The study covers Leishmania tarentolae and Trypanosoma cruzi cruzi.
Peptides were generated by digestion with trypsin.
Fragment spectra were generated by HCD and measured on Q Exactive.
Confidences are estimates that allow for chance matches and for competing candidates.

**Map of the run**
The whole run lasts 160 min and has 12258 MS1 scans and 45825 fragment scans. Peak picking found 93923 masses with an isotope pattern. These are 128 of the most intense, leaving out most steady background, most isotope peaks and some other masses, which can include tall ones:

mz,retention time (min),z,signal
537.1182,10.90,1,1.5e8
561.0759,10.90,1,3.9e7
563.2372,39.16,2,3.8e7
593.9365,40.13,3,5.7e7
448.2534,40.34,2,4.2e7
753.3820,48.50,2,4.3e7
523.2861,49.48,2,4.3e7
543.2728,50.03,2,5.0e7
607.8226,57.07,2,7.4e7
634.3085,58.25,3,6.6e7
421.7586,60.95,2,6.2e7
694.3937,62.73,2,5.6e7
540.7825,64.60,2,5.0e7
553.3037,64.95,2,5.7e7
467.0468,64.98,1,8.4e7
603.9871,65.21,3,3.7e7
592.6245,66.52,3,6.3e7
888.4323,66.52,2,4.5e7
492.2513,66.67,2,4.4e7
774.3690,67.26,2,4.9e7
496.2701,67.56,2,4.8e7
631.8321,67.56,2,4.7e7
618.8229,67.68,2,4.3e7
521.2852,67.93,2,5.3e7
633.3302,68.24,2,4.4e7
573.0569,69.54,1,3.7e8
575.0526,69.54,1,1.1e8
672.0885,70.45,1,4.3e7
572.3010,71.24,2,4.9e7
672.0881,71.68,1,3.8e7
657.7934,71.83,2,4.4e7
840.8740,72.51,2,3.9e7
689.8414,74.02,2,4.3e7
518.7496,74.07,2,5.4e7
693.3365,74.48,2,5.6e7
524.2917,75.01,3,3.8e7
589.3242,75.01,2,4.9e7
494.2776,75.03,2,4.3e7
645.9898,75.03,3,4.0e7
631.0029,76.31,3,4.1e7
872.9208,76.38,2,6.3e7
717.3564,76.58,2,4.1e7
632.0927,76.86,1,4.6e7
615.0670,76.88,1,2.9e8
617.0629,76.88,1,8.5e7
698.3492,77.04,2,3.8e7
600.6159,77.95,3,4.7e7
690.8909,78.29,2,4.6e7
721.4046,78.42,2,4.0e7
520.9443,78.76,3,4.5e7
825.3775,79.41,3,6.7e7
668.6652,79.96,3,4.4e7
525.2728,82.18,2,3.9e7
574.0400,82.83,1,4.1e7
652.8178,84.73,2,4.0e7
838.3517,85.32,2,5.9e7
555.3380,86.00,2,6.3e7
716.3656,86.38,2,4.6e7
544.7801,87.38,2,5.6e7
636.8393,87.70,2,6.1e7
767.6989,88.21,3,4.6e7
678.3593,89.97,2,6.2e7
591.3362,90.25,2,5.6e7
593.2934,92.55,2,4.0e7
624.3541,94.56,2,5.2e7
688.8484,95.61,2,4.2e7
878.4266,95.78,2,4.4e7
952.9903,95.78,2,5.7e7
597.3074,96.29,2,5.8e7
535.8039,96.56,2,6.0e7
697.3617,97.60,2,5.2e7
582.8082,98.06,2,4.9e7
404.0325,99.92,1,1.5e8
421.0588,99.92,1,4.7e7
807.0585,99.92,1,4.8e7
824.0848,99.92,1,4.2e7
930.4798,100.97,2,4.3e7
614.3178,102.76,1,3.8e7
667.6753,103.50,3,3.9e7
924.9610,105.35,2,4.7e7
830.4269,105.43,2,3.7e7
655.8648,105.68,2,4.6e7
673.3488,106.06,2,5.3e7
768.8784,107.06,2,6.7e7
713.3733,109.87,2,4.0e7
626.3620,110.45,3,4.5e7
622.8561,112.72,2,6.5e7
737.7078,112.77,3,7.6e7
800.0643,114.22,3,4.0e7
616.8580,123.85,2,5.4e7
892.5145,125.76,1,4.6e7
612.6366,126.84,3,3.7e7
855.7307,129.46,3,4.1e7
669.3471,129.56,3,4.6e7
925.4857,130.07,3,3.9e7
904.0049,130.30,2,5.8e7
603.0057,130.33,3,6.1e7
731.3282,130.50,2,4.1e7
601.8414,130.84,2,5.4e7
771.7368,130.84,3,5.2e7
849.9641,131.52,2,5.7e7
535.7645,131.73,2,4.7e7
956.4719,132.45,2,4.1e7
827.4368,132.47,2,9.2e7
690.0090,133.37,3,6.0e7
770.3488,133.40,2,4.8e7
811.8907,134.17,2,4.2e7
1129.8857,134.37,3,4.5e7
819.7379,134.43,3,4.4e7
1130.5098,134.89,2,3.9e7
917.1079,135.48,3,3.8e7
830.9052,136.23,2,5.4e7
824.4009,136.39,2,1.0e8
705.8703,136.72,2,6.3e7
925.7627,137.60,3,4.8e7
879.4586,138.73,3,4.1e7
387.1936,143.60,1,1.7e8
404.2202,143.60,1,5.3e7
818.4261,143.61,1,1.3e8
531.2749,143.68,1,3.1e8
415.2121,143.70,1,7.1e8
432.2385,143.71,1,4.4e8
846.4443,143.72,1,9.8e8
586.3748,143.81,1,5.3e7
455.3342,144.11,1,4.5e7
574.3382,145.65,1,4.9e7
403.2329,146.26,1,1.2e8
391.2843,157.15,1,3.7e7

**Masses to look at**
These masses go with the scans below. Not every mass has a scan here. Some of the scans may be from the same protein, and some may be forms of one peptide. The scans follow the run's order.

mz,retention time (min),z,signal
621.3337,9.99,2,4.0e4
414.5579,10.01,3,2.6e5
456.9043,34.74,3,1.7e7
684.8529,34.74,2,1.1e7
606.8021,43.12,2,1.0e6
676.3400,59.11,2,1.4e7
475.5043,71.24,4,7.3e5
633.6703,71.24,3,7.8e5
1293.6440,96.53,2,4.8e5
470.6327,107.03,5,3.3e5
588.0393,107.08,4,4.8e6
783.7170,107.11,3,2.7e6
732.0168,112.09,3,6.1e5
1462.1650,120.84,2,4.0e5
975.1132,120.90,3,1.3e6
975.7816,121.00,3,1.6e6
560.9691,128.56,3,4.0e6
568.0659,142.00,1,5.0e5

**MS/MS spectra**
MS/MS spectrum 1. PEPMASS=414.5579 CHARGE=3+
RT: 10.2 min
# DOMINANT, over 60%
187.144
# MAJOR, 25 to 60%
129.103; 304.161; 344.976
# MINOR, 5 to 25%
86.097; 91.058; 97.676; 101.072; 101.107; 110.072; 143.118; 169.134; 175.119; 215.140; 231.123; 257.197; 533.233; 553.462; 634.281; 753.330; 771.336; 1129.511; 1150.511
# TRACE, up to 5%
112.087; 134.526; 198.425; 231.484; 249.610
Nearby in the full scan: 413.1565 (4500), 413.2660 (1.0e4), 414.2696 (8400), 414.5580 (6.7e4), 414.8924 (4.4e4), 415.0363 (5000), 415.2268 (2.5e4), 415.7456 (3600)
Candidate: TLKKHTNDER
Confidence: almost certain
Runners-up: none close
From: Uncharacterized protein (LtaPh_2719700, A0A640KKQ5)
Peak identities: immonium L/I at 86.097; immonium K at 101.107; immonium H at 110.072; immonium R-NH3 at 112.087; y1 at 175.119; a2 at 187.144; b2 at 215.140; int KK at 257.197; y2 at 304.161; y4 at 533.233; y5 at 634.281; y6-H2O at 753.330; y6 at 771.336

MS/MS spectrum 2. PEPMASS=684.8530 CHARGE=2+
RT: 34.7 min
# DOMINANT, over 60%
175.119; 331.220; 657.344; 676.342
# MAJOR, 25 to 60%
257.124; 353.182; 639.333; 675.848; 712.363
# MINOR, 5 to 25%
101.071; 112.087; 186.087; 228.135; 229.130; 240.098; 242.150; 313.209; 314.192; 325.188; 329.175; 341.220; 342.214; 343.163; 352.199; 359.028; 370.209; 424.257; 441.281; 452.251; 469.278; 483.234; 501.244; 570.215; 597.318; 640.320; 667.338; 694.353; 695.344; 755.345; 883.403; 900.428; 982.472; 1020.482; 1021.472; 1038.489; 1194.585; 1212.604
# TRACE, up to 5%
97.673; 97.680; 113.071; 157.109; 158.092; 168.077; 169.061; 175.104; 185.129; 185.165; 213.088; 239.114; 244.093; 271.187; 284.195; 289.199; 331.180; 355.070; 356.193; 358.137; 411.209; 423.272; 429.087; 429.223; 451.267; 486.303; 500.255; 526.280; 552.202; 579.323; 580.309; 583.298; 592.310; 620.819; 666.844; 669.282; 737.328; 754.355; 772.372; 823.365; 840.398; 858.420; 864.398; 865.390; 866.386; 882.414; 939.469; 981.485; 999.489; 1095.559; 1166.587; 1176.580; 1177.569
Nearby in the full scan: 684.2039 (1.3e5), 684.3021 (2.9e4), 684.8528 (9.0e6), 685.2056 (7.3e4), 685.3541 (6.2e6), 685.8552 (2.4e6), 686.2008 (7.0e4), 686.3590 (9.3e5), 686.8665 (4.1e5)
Candidate: QGALVQDGGPDRR
Confidence: almost certain
Runners-up: none close
From: Uncharacterized protein (LtaPh_2719700, A0A640KKQ5)
Peak identities: a1 at 101.071; immonium R-NH3 at 112.087; y1-H2O at 157.109; a2 at 158.092; b2-H2O at 168.077; b2-NH3 at 169.061; y1 at 175.119; int AL at 185.129; b2 at 186.087; int PD at 213.088; int VQ at 228.135; a3 at 229.130; b3-H2O at 239.114; b3-NH3 at 240.098; int GAL at 242.150; int QD at 244.093; b3 at 257.124; int ALV at 284.195; y2-H2O at 313.209; y2-NH3 at 314.192; y6(2+) at 329.175; y2 at 331.220; int LVQ at 341.220; a4 at 342.214; int VQD at 343.163; b4-H2O at 352.199; b4-NH3 at 353.182; int QDGG at 358.137; b4 at 370.209; y3-NH3 at 429.223; a5 at 441.281; b5-H2O at 451.267; b5-NH3 at 452.251; b5 at 469.278; y9(2+) at 500.255; b6-H2O at 579.323; b6-NH3 at 580.309; y5-NH3 at 583.298; y11(2+) at 592.310; y12(2+) at 620.819; y6-H2O at 639.333; y6-NH3 at 640.320; y6 at 657.344; parent-H2O(2+) at 675.848; parent-NH3(2+) at 676.342; b7-H2O at 694.353; b7 at 712.363; y7-H2O at 754.355; y7-NH3 at 755.345; y7 at 772.372; y8-H2O at 882.414; y8-NH3 at 883.403; y8 at 900.428; y9-H2O at 981.485; y9-NH3 at 982.472; y9 at 999.489; b11-H2O at 1020.482; b11 at 1038.489; y10-NH3 at 1095.559; y11-NH3 at 1166.587; b12-H2O at 1176.580; b12-NH3 at 1177.569; b12 at 1194.585

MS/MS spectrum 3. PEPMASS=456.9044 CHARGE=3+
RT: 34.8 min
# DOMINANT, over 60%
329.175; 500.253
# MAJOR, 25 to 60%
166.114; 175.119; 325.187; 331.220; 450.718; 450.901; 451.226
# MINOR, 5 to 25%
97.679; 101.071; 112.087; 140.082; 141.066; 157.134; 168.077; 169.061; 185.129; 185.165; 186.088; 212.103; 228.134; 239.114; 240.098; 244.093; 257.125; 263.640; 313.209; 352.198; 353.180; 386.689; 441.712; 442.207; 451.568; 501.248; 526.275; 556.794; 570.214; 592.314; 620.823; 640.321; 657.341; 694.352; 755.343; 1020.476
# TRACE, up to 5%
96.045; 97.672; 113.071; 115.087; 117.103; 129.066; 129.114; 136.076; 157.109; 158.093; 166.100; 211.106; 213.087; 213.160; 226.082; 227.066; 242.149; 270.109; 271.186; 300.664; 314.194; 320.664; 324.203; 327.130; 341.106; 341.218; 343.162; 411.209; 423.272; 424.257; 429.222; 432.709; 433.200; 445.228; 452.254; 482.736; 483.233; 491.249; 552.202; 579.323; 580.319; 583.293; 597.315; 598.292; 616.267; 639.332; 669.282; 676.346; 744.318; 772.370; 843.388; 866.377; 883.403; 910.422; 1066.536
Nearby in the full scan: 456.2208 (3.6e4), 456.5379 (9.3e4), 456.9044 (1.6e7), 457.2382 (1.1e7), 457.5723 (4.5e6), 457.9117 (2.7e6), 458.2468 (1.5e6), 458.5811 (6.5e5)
The same neutral mass as scan 2, in a different charge state and at about the same time. Recurring here: scan 2's y1, y2, y6, y6(2+), y7, y9(2+), y11(2+) and y12(2+).
Candidate: QGALVQDGGPDRR
Confidence: almost certain
Runners-up: none close
From: Uncharacterized protein (LtaPh_2719700, A0A640KKQ5)
Peak identities: a1 at 101.071; immonium R-NH3 at 112.087; int GA at 129.066; immonium R at 129.114; y1-H2O at 157.109; int AL-CO at 157.134; a2 at 158.093; y2(2+) at 166.114; b2-H2O at 168.077; b2-NH3 at 169.061; y1 at 175.119; int AL at 185.129; int LV-CO at 185.165; b2 at 186.088; int GGP at 212.103; int PD at 213.087; int LV at 213.160; int VQ at 228.134; b3-H2O at 239.114; b3-NH3 at 240.098; int GAL at 242.149; int QD at 244.093; b3 at 257.125; y4-NH3(2+) at 263.640; int GPD at 270.109; y5(2+) at 300.664; y2-H2O at 313.209; y2-NH3 at 314.194; y6-NH3(2+) at 320.664; int DGGP at 327.130; y6(2+) at 329.175; y2 at 331.220; int LVQ at 341.218; int VQD at 343.162; b4-H2O at 352.198; b4-NH3 at 353.180; y7(2+) at 386.689; y3-NH3 at 429.222; y8-H2O(2+) at 441.712; y8-NH3(2+) at 442.207; y8(2+) at 450.718; parent-H2O(3+) at 450.901; parent-NH3(3+) at 451.226; b5-NH3 at 452.254; y9-H2O(2+) at 491.249; y9(2+) at 500.253; y4-NH3 at 526.275; y10(2+) at 556.794; b6-H2O at 579.323; y5-NH3 at 583.293; y11(2+) at 592.314; y12(2+) at 620.823; y6-H2O at 639.332; y6-NH3 at 640.321; y6 at 657.341; b7-H2O at 694.352; y7-NH3 at 755.343; y7 at 772.370; y8-NH3 at 883.403; b11-H2O at 1020.476

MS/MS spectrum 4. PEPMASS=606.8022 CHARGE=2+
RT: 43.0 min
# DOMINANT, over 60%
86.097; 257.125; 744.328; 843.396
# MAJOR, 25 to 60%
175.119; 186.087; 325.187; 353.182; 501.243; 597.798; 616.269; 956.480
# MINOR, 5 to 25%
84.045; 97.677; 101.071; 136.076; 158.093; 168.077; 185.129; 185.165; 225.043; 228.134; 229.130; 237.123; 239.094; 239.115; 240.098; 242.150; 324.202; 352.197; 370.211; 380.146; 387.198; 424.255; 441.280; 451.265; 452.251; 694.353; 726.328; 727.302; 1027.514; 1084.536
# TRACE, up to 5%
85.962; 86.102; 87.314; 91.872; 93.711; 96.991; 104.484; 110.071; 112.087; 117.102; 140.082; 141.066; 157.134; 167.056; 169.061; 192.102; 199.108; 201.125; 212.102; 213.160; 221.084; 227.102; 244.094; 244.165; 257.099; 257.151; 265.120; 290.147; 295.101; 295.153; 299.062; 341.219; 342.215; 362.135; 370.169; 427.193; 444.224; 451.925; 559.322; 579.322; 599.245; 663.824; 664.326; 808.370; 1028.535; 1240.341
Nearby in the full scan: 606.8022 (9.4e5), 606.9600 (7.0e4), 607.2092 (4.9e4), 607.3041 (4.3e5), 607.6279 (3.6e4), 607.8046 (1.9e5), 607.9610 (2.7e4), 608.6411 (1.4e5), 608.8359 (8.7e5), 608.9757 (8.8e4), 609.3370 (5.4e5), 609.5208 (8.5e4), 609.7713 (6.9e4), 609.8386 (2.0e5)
Against scan 3, this peptide measures about 156.10 Da lighter. Shared peaks include that scan's b2, b3 and y1. Shifted by that mass: that scan's y6 to 501.243 (y5 here), y7 to 616.269 (y6 here).
Candidate: QGALVQDGGPDR
Confidence: almost certain
Runners-up: none close
From: Uncharacterized protein (LtaPh_2719700, A0A640KKQ5)
Peak identities: immonium Q-NH3 at 84.045; immonium L/I at 86.097; a1 at 101.071; immonium R-NH3 at 112.087; int AL-CO at 157.134; a2 at 158.093; b2-H2O at 168.077; b2-NH3 at 169.061; y1 at 175.119; int AL at 185.129; int LV-CO at 185.165; b2 at 186.087; int GGP at 212.102; int LV at 213.160; int VQ at 228.134; a3 at 229.130; b3-H2O at 239.115; b3-NH3 at 240.098; int GAL at 242.150; int QD at 244.094; b3 at 257.125; y2 at 290.147; int LVQ at 341.219; a4 at 342.215; b4-H2O at 352.197; b4-NH3 at 353.182; y3-NH3 at 370.169; b4 at 370.211; y3 at 387.198; y4-NH3 at 427.193; y4 at 444.224; b5-H2O at 451.265; b5-NH3 at 452.251; y5 at 501.243; b6-H2O at 579.322; parent-H2O(2+) at 597.798; y6-NH3 at 599.245; y6 at 616.269; b7-H2O at 694.353; y7-NH3 at 727.302; y7 at 744.328; y8 at 843.396; y9 at 956.480; y10 at 1027.514; y11 at 1084.536

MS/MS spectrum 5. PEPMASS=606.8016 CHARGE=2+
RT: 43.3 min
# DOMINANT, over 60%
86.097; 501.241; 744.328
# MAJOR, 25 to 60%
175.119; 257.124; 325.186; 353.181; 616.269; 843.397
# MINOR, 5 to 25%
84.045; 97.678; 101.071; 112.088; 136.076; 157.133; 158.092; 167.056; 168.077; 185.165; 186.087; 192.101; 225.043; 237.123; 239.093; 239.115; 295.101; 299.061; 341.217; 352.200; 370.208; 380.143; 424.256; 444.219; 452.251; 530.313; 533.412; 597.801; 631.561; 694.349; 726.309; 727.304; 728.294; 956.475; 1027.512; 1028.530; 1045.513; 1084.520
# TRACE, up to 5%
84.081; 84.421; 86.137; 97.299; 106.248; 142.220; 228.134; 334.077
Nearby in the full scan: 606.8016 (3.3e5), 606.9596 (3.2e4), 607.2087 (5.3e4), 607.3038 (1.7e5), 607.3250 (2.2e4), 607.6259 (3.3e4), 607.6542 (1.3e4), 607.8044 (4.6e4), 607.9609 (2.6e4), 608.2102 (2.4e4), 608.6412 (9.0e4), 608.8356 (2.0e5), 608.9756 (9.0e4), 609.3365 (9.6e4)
Same precursor as scan 4 and at about the same time. The peaks in common include that scan's y1, y4, y5, y6, y7, y8, y9 and y10.
Candidate: QGALVQDGGPDR
Confidence: almost certain
Runners-up: none close
From: Uncharacterized protein (LtaPh_2719700, A0A640KKQ5)
Peak identities: immonium Q-NH3 at 84.045; immonium L/I at 86.097; a1 at 101.071; immonium R-NH3 at 112.088; a2 at 158.092; b2-H2O at 168.077; y1 at 175.119; b2 at 186.087; int VQ at 228.134; b3-H2O at 239.115; b3 at 257.124; int LVQ at 341.217; b4-H2O at 352.200; b4-NH3 at 353.181; b4 at 370.208; y4 at 444.219; b5-NH3 at 452.251; y5 at 501.241; parent-H2O(2+) at 597.801; y6 at 616.269; b7-H2O at 694.349; y7-H2O at 726.309; y7-NH3 at 727.304; y7 at 744.328; y8 at 843.397; y9 at 956.475; y10 at 1027.512

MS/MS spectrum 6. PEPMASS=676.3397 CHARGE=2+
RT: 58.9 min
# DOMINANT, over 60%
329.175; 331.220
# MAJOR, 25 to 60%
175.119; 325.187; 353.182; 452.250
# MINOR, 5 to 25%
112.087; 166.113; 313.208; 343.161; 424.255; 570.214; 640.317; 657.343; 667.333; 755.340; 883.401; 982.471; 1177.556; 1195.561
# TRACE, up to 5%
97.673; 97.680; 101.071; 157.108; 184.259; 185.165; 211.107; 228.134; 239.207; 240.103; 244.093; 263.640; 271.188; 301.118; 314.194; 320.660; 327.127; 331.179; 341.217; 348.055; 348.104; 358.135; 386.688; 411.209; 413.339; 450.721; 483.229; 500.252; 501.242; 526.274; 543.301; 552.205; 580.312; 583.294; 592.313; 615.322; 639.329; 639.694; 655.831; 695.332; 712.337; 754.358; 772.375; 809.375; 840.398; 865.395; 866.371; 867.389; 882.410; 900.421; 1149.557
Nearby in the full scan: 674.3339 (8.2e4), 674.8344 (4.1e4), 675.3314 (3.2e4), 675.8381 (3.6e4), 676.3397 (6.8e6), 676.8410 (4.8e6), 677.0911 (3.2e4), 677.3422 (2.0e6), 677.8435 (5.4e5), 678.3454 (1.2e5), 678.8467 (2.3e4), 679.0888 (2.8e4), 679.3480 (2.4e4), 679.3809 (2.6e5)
Against scan 3, this peptide measures about 17.03 Da lighter. The peaks in common include that scan's y2, y6, y6(2+), y7, y7(2+), y8(2+), y9(2+) and y11(2+).
Candidate: [-17.0265]-QGALVQDGGPDRR
Confidence: almost certain
Runners-up: none close
From: Uncharacterized protein (LtaPh_2719700, A0A640KKQ5)
Peak identities: immonium Q at 101.071; immonium R-NH3 at 112.087; y1-H2O at 157.108; y1 at 175.119; int VQ at 228.134; int QD at 244.093; y2-H2O at 313.208; y2-NH3 at 314.194; y6-NH3(2+) at 320.660; a4 at 325.187; int DGGP at 327.127; y6(2+) at 329.175; y2 at 331.220; int LVQ at 341.217; int VQD at 343.161; b4 at 353.182; int QDGG at 358.135; y7(2+) at 386.688; a5 at 424.255; y8(2+) at 450.721; b5 at 452.250; y9(2+) at 500.252; y4-NH3 at 526.274; y4 at 543.301; b6 at 580.312; y5-NH3 at 583.294; y11(2+) at 592.313; y6-H2O at 639.329; y6-NH3 at 640.317; y6 at 657.343; parent-H2O(2+) at 667.333; b7 at 695.332; y7-H2O at 754.358; y7-NH3 at 755.340; y7 at 772.375; b9 at 809.375; y8-H2O at 882.410; y8-NH3 at 883.401; y8 at 900.421; y9-NH3 at 982.471; a12 at 1149.557; b12 at 1177.556

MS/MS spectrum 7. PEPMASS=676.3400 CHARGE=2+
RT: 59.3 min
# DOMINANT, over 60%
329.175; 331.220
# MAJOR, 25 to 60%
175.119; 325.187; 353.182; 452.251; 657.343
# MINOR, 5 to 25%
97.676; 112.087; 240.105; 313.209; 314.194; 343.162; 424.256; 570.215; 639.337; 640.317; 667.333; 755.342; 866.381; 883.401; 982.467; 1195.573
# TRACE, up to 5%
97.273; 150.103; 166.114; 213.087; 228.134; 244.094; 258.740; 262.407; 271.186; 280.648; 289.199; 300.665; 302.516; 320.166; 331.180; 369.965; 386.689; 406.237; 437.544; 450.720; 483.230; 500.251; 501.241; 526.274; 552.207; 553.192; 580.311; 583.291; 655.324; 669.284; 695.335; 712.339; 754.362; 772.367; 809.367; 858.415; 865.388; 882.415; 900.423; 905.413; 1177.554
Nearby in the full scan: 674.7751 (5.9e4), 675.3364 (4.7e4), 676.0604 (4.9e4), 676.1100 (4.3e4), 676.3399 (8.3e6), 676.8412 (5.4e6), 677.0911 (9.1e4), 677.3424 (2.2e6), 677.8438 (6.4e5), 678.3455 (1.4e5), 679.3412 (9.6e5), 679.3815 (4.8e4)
The same precursor as scan 6 and at about the same time. Recurring here: scan 6's y2, y6, y6(2+), y7, y7(2+), y8, y8(2+) and y9(2+).
Candidate: [-17.0265]-QGALVQDGGPDRR
Confidence: almost certain
Runners-up: none close
From: Uncharacterized protein (LtaPh_2719700, A0A640KKQ5)
Peak identities: immonium R-NH3 at 112.087; y1 at 175.119; int PD at 213.087; int VQ at 228.134; int QD at 244.094; y2-H2O at 313.209; y2-NH3 at 314.194; y6-H2O(2+) at 320.166; a4 at 325.187; y6(2+) at 329.175; y2 at 331.220; int VQD at 343.162; b4 at 353.182; y7(2+) at 386.689; a5 at 424.256; y8(2+) at 450.720; b5 at 452.251; y9(2+) at 500.251; y4-NH3 at 526.274; b6 at 580.311; y5-NH3 at 583.291; y6-H2O at 639.337; y6-NH3 at 640.317; y6 at 657.343; parent-H2O(2+) at 667.333; b7 at 695.335; y7-H2O at 754.362; y7-NH3 at 755.342; y7 at 772.367; b9 at 809.367; y8-H2O at 882.415; y8-NH3 at 883.401; y8 at 900.423; y9-NH3 at 982.467; b12 at 1177.554

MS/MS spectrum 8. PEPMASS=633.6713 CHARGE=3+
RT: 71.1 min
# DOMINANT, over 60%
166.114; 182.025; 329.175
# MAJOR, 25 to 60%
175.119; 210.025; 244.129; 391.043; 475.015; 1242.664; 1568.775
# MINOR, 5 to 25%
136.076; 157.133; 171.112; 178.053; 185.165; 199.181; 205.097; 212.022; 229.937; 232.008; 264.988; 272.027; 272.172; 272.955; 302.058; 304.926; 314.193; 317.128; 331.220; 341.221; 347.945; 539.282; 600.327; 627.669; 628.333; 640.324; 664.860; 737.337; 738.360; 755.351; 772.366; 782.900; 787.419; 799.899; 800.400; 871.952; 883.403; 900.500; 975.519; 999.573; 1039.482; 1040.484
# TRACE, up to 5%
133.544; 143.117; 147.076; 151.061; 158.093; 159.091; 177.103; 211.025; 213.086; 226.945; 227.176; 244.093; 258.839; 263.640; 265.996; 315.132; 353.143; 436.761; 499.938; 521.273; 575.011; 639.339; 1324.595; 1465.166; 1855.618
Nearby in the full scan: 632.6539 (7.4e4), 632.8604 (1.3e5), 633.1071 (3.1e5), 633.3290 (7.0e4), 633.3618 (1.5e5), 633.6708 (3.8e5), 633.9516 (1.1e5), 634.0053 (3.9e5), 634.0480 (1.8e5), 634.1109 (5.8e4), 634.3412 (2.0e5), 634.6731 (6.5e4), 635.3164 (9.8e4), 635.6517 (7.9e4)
Relative to scan 2, the neutral mass is about 530.30 Da heavier. Shared peaks include scan 2's y1, y2, y6(2+) and y7. Moved by the same mass: that scan's b3 to 787.419 (b8 here), b4 to 900.500 (b9 here), b5 to 999.573 (b10 here), b7 to 1242.664 (b12 here), b11 to 1568.775 (b16 here).
Candidate: FGLGRQGALVQDGGPDRR
Confidence: almost certain
Runners-up: none close
From: Uncharacterized protein (LtaPh_2719700, A0A640KKQ5)
Peak identities: int GL-CO at 143.117; y1-NH3 at 158.093; y2(2+) at 166.114; int GL at 171.112; y1 at 175.119; a2 at 177.103; b2 at 205.097; int PD at 213.086; int QD at 244.093; y4-NH3(2+) at 263.640; y2-NH3 at 314.193; y6(2+) at 329.175; y2 at 331.220; int LVQ at 341.221; y5 at 600.327; parent-H2O(3+) at 627.669; y6-H2O at 639.339; y6-NH3 at 640.324; y7-NH3 at 755.351; y7 at 772.366; y15-NH3(2+) at 782.900; b8 at 787.419; y8-NH3 at 883.403; b9 at 900.500; b10 at 999.573; b12 at 1242.664; b16 at 1568.775

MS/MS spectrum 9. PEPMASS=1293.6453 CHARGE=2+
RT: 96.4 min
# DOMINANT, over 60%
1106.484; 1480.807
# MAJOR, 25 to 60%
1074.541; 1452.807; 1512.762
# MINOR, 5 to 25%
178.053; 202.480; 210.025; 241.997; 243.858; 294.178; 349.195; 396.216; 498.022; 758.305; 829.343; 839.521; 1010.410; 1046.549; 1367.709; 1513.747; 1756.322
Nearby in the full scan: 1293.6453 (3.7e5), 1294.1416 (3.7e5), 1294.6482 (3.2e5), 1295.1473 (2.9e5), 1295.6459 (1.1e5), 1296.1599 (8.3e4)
Candidate: EGRPHGAQQLPPVIPPSSMEEAMK
Confidence: about even
Runners-up: none close
From: Uncharacterized protein (LtaPh_2719700, A0A640KKQ5), if the peptide is right
Peak identities: y3 at 349.195; a10 at 1046.549; b10 at 1074.541; y10 at 1106.484; b13 at 1367.709; a14 at 1452.807; b14 at 1480.807; y14 at 1512.762

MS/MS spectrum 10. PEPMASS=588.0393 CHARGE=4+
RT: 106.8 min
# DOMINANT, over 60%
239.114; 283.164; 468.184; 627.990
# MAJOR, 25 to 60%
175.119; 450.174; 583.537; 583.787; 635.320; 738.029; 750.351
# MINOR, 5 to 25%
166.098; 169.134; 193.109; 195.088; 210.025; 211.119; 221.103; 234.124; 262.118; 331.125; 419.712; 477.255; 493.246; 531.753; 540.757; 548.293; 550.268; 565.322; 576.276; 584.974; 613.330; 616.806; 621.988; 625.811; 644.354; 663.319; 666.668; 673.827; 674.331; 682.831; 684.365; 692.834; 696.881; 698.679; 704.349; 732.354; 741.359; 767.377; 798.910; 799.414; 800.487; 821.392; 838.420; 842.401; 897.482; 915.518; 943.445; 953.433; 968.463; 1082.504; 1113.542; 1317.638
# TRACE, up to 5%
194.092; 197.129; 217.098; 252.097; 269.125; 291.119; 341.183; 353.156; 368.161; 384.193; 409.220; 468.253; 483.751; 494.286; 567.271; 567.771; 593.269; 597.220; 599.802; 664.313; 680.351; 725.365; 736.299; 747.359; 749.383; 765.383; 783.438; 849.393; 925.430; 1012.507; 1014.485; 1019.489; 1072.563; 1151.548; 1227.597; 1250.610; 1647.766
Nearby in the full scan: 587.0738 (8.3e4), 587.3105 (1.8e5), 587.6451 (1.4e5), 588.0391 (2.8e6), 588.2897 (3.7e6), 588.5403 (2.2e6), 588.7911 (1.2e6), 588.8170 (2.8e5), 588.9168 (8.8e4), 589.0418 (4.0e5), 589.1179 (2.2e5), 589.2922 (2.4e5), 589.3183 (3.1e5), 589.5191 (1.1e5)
Candidate: HTNDERLVDAVNFASDAYRR
Confidence: almost certain
Runners-up: none close
From: Uncharacterized protein (LtaPh_2719700, A0A640KKQ5)
Peak identities: y1 at 175.119; a2 at 211.119; b2-H2O at 221.103; int NF-CO at 234.124; b2 at 239.114; int NF at 262.118; y4(2+) at 283.164; int TND at 331.125; b3 at 353.156; b6-H2O(2+) at 368.161; y6(2+) at 384.193; y7(2+) at 419.712; b4-H2O at 450.174; b4 at 468.184; y3-NH3 at 477.255; y8(2+) at 493.246; y3 at 494.286; b9-H2O(2+) at 531.753; b9(2+) at 540.757; y4-NH3 at 548.293; y9(2+) at 550.268; y4 at 565.322; b10-H2O(2+) at 567.271; b10-H2O(2+) isotope at 567.771; b10(2+) at 576.276; parent-H2O(4+) at 583.537; parent-NH3(4+) at 583.787; y15(3+) at 584.974; b5 at 597.220; y10(2+) at 599.802; b11-H2O(2+) at 616.806; b11(2+) at 625.811; y16(3+) at 627.990; y11(2+) at 635.320; y5-NH3 at 663.319; b12-H2O(2+) at 673.827; y5 at 680.351; b12(2+) at 682.831; y12(2+) at 692.834; y18(3+) at 704.349; b6-NH3 at 736.299; y19(3+) at 738.029; b13-H2O(2+) at 747.359; y6-NH3 at 750.351; y6 at 767.377; y14(2+) at 798.910; y14(2+) isotope at 799.414; y7-NH3 at 821.392; y7 at 838.420; b7-NH3 at 849.393; y8-NH3 at 968.463; y9-NH3 at 1082.504; b10 at 1151.548; b11 at 1250.610

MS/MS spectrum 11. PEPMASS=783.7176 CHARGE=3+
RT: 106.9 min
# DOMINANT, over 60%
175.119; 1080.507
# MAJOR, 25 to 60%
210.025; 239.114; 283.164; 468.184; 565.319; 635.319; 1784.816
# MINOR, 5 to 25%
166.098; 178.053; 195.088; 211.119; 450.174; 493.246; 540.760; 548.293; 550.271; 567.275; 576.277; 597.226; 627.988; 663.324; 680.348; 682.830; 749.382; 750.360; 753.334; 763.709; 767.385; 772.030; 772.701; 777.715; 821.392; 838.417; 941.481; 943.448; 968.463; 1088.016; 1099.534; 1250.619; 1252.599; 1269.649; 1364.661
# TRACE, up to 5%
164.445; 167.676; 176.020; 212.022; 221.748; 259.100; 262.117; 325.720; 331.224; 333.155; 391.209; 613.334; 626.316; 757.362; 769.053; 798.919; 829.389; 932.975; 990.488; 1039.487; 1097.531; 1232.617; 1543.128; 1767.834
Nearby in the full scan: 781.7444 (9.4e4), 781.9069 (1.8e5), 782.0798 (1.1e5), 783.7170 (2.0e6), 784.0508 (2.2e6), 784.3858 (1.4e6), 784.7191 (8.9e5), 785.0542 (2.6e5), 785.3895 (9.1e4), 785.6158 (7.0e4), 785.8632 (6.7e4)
Same neutral mass as scan 10, in a different charge state and at about the same time. Recurring here: that scan's y4(2+), y5, y6, y7, y8(2+), y9(2+), y11(2+) and y14(2+).
Candidate: HTNDERLVDAVNFASDAYRR
Confidence: almost certain
Runners-up: none close
From: Uncharacterized protein (LtaPh_2719700, A0A640KKQ5)
Peak identities: y1 at 175.119; a2 at 211.119; b2 at 239.114; int NF at 262.117; y4(2+) at 283.164; y2 at 331.224; int NFA at 333.155; int AYR at 391.209; b4-H2O at 450.174; b4 at 468.184; y8(2+) at 493.246; b9(2+) at 540.760; y4-NH3 at 548.293; y9(2+) at 550.271; y4 at 565.319; b10-H2O(2+) at 567.275; b10(2+) at 576.277; b5 at 597.226; y11-H2O(2+) at 626.316; y11(2+) at 635.319; y5-NH3 at 663.324; y5 at 680.348; b12(2+) at 682.830; y6-H2O at 749.382; y6-NH3 at 750.360; b6 at 753.334; y6 at 767.385; parent-H2O(3+) at 777.715; y14(2+) at 798.919; y7-NH3 at 821.392; y7 at 838.417; y16-NH3(2+) at 932.975; y16(2+) at 941.481; y8-NH3 at 968.463; y17-NH3(2+) at 990.488; b9 at 1080.507; b19(2+) at 1088.016; y19-H2O(2+) at 1097.531; y9 at 1099.534; b11-H2O at 1232.617; b11 at 1250.619; y11-NH3 at 1252.599; y11 at 1269.649; b12 at 1364.661; b16 at 1784.816

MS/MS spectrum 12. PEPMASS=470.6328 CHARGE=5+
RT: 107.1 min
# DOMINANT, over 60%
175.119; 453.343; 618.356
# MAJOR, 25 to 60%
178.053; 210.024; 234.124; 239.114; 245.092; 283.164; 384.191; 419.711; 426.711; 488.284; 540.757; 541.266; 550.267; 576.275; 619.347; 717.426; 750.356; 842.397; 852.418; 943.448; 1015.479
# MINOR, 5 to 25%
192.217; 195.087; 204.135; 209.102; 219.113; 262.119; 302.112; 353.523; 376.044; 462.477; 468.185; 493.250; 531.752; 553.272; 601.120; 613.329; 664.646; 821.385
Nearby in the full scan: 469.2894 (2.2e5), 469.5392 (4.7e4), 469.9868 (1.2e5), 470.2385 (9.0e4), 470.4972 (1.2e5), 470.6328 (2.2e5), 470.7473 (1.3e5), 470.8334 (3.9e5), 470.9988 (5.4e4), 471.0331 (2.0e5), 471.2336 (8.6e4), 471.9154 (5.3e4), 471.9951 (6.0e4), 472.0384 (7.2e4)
The same neutral mass as scan 10, at another charge and at about the same time. Recurring here: that scan's b9(2+), b10(2+), y1, y4(2+), y6(2+), y7(2+), y8(2+) and y9(2+).
Candidate: HTNDERLVDAVNFASDAYRR
Confidence: almost certain
Runners-up: none close
From: Uncharacterized protein (LtaPh_2719700, A0A640KKQ5)
Peak identities: y1 at 175.119; b2 at 239.114; y4(2+) at 283.164; y6(2+) at 384.191; y7(2+) at 419.711; b4 at 468.185; y8(2+) at 493.250; b9-H2O(2+) at 531.752; b9(2+) at 540.757; y9-H2O(2+) at 541.266; y9(2+) at 550.267; b10(2+) at 576.275; y6-NH3 at 750.356; y7-NH3 at 821.385

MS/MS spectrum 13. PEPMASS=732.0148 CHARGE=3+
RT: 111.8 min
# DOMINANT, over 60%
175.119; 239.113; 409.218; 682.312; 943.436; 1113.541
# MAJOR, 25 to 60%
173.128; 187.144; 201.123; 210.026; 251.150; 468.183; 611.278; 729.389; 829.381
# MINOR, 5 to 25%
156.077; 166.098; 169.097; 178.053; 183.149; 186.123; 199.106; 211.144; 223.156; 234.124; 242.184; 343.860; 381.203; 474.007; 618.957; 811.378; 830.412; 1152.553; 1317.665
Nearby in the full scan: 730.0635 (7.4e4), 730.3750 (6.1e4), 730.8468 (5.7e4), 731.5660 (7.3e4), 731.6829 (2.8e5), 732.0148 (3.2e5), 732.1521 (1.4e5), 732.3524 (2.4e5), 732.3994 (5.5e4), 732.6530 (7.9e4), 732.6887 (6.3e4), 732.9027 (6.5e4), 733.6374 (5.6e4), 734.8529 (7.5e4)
Candidate: HTNDERLVDAVNFASDAYR picked at isotope +1
Confidence: almost certain
Runners-up: none close
From: Uncharacterized protein (LtaPh_2719700, A0A640KKQ5)
Peak identities: y1 at 175.119; b2 at 239.113; y3 at 409.218; b4 at 468.183; y5 at 611.278; y6 at 682.312; y7-H2O at 811.378; y7 at 829.381; y8 at 943.436; y10 at 1113.541

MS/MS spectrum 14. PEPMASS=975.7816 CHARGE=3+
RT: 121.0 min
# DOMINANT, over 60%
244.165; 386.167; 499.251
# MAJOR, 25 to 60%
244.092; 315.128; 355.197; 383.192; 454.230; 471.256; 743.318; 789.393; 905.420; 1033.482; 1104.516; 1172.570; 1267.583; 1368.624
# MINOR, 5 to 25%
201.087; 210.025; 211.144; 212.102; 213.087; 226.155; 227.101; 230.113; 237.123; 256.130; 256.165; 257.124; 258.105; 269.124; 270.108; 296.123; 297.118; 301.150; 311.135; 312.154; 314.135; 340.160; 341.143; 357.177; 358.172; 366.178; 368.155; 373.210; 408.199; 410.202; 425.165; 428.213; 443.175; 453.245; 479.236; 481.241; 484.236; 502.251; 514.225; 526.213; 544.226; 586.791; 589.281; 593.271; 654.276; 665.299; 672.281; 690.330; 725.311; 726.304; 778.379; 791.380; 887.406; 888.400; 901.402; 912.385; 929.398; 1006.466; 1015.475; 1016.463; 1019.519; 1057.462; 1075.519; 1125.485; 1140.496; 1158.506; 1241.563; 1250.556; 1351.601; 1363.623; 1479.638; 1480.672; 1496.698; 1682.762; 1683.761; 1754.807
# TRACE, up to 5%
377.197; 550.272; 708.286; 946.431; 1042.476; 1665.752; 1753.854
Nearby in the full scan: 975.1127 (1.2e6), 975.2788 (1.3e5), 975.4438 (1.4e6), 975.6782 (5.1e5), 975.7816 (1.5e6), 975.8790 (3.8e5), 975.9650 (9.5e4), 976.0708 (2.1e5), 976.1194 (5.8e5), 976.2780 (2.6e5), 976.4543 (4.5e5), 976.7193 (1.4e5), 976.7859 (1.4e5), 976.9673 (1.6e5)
Candidate: GGEAALPDTETQAWQTYAQNTTSEEPK picked at isotope +2
Confidence: almost certain
Runners-up: none close
From: Uncharacterized protein (LtaPh_2719700, A0A640KKQ5)
Peak identities: int EA at 201.087; int LP at 211.144; int TQ-H2O at 212.102; int PD at 213.087; y2-H2O at 226.155; int EP at 227.101; int TQ at 230.113; b3 at 244.092; y2 at 244.165; int AAL at 256.165; int PDT-H2O at 296.123; b4-H2O at 297.118; int TQA at 301.150; int PDT at 314.135; b4 at 315.128; y3-H2O at 355.197; a5 at 358.172; b5-H2O at 368.155; y3 at 373.210; b5 at 386.167; int PDTE at 443.175; a6 at 471.256; b6-H2O at 481.241; y4-H2O at 484.236; b6 at 499.251; y4 at 502.251; int PDTET at 544.226; y5 at 589.281; int PDTETQ at 672.281; y6 at 690.330; y7 at 791.380; y8-H2O at 887.406; y8-NH3 at 888.400; y8 at 905.420; y9-H2O at 1015.475; y9 at 1033.482; b11 at 1042.476; y10 at 1104.516; b13 at 1241.563; y11-NH3 at 1250.556; y11 at 1267.583; y12-NH3 at 1351.601; y12 at 1368.624; y13 at 1496.698; y14-NH3 at 1665.752; y14 at 1682.762; y14 isotope at 1683.761

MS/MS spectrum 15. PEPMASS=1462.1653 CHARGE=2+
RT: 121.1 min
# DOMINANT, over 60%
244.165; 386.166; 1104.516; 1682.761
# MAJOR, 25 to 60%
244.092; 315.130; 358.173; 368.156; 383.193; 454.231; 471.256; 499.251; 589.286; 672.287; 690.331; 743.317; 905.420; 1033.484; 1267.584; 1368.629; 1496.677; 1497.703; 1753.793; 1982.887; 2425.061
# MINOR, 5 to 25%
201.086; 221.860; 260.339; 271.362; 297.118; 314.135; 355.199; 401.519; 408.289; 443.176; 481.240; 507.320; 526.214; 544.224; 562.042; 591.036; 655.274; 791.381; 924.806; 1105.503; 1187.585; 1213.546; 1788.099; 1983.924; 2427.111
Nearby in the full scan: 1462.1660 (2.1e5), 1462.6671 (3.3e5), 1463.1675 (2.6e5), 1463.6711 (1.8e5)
Candidate: GGEAALPDTETQAWQTYAQNTTSEEPK
Confidence: almost certain
Runners-up: none close
From: Uncharacterized protein (LtaPh_2719700, A0A640KKQ5)
Peak identities: int EA at 201.086; b3 at 244.092; y2 at 244.165; b4-H2O at 297.118; int PDT at 314.135; b4 at 315.130; y3-H2O at 355.199; a5 at 358.173; b5-H2O at 368.156; b5 at 386.166; int PDTE at 443.176; a6 at 471.256; b6-H2O at 481.240; b6 at 499.251; int PDTET at 544.224; y5 at 589.286; int PDTETQ at 672.287; y6 at 690.331; y7 at 791.381; y8 at 905.420; y9 at 1033.484; y10 at 1104.516; y11 at 1267.584; y12 at 1368.629; y13 at 1496.677; y14 at 1682.761; y15 at 1753.793; y17 at 1982.887; y21 at 2425.061

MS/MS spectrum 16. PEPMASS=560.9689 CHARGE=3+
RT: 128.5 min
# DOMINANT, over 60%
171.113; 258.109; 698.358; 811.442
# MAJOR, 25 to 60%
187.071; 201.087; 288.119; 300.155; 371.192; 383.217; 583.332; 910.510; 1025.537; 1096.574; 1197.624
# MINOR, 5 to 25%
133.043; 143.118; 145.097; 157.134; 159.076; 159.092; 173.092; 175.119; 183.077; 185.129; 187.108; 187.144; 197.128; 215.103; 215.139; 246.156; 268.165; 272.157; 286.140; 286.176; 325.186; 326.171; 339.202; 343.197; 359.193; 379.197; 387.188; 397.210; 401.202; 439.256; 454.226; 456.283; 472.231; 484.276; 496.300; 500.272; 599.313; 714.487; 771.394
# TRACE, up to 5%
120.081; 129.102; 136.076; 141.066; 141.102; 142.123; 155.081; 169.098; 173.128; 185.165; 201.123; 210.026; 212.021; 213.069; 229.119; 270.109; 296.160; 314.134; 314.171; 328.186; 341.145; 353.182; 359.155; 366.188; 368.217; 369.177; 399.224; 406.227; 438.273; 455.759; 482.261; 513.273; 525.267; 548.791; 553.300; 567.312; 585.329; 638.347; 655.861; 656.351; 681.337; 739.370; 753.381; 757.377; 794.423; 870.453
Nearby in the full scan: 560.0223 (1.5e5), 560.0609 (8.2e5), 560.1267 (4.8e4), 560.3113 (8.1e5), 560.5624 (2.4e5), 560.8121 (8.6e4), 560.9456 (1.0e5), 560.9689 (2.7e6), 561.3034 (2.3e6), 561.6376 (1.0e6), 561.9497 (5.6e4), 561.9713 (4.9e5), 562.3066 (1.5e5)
Candidate: LGEALTADVIDSLHAR
Confidence: almost certain
Runners-up: none close
From: Uncharacterized protein (LtaPh_2719700, A0A640KKQ5)
Peak identities: a2 at 143.118; int TA-CO at 145.097; int TA-H2O at 155.081; int AL-CO at 157.134; int GE-CO at 159.076; b2 at 171.113; int TA at 173.092; int SL-CO at 173.128; y1 at 175.119; int EA-H2O at 183.077; int AL at 185.129; int GE at 187.071; int DV-CO at 187.108; int LT-CO at 187.144; int LT-H2O at 197.128; int EA at 201.087; int SL at 201.123; int DV at 215.103; int LT at 215.139; int ID at 229.119; y2 at 246.156; int GEA at 258.109; int ALT-H2O at 268.165; int TAD-H2O at 270.109; a3 at 272.157; int ADV at 286.140; int ALT at 286.176; int TAD at 288.119; int EAL-H2O at 296.160; b3 at 300.155; int EAL at 314.171; int DVI at 328.186; a4 at 343.197; b4-H2O at 353.182; y3-NH3 at 366.188; b4 at 371.192; y3 at 383.217; int TADV at 387.188; int ADVI at 399.224; int LTAD at 401.202; y7(2+) at 406.227; y8(2+) at 455.759; a5 at 456.283; b5 at 484.276; y4 at 496.300; y9(2+) at 513.273; y10(2+) at 548.791; b6-H2O at 567.312; y5 at 583.332; b6 at 585.329; y11(2+) at 599.313; b7-H2O at 638.347; y12(2+) at 655.861; y6-NH3 at 681.337; y6 at 698.358; b8-H2O at 753.381; b8 at 771.394; y7-NH3 at 794.423; y7 at 811.442; b9 at 870.453; y8 at 910.510; y9 at 1025.537; y10 at 1096.574; y11 at 1197.624

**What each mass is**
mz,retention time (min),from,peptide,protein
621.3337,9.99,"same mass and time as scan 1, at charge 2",TLKKHTNDER,Uncharacterized protein (A0A640KKQ5)
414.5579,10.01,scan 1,TLKKHTNDER,Uncharacterized protein (A0A640KKQ5)
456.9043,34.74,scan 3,QGALVQDGGPDRR,Uncharacterized protein (A0A640KKQ5)
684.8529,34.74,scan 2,QGALVQDGGPDRR,Uncharacterized protein (A0A640KKQ5)
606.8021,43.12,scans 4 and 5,QGALVQDGGPDR,Uncharacterized protein (A0A640KKQ5)
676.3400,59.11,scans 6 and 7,[-17.0265]-QGALVQDGGPDRR,Uncharacterized protein (A0A640KKQ5)
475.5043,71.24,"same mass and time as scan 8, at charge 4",FGLGRQGALVQDGGPDRR,Uncharacterized protein (A0A640KKQ5)
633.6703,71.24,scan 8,FGLGRQGALVQDGGPDRR,Uncharacterized protein (A0A640KKQ5)
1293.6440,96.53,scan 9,EGRPHGAQQLPPVIPPSSMEEAMK (uncertain),"Uncharacterized protein (A0A640KKQ5), if the peptide is right"
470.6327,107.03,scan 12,HTNDERLVDAVNFASDAYRR,Uncharacterized protein (A0A640KKQ5)
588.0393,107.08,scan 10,HTNDERLVDAVNFASDAYRR,Uncharacterized protein (A0A640KKQ5)
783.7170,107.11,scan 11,HTNDERLVDAVNFASDAYRR,Uncharacterized protein (A0A640KKQ5)
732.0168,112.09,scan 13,HTNDERLVDAVNFASDAYR picked at isotope +1,Uncharacterized protein (A0A640KKQ5)
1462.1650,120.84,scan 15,GGEAALPDTETQAWQTYAQNTTSEEPK,Uncharacterized protein (A0A640KKQ5)
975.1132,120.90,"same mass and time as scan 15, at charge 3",GGEAALPDTETQAWQTYAQNTTSEEPK,Uncharacterized protein (A0A640KKQ5)
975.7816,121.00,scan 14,GGEAALPDTETQAWQTYAQNTTSEEPK picked at isotope +2,Uncharacterized protein (A0A640KKQ5)
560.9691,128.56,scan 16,LGEALTADVIDSLHAR,Uncharacterized protein (A0A640KKQ5)
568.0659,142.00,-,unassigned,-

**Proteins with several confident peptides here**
- Scans 1, 2, 3, 4, 5, 6, 7, 8, 10, 11, 12, 13, 14, 15 and 16: 8 peptides of Uncharacterized protein (LtaPh_2719700, A0A640KKQ5). These scans cover residues 367-409 and 425-466 of its 1249 residues. Scan 9 may belong here too.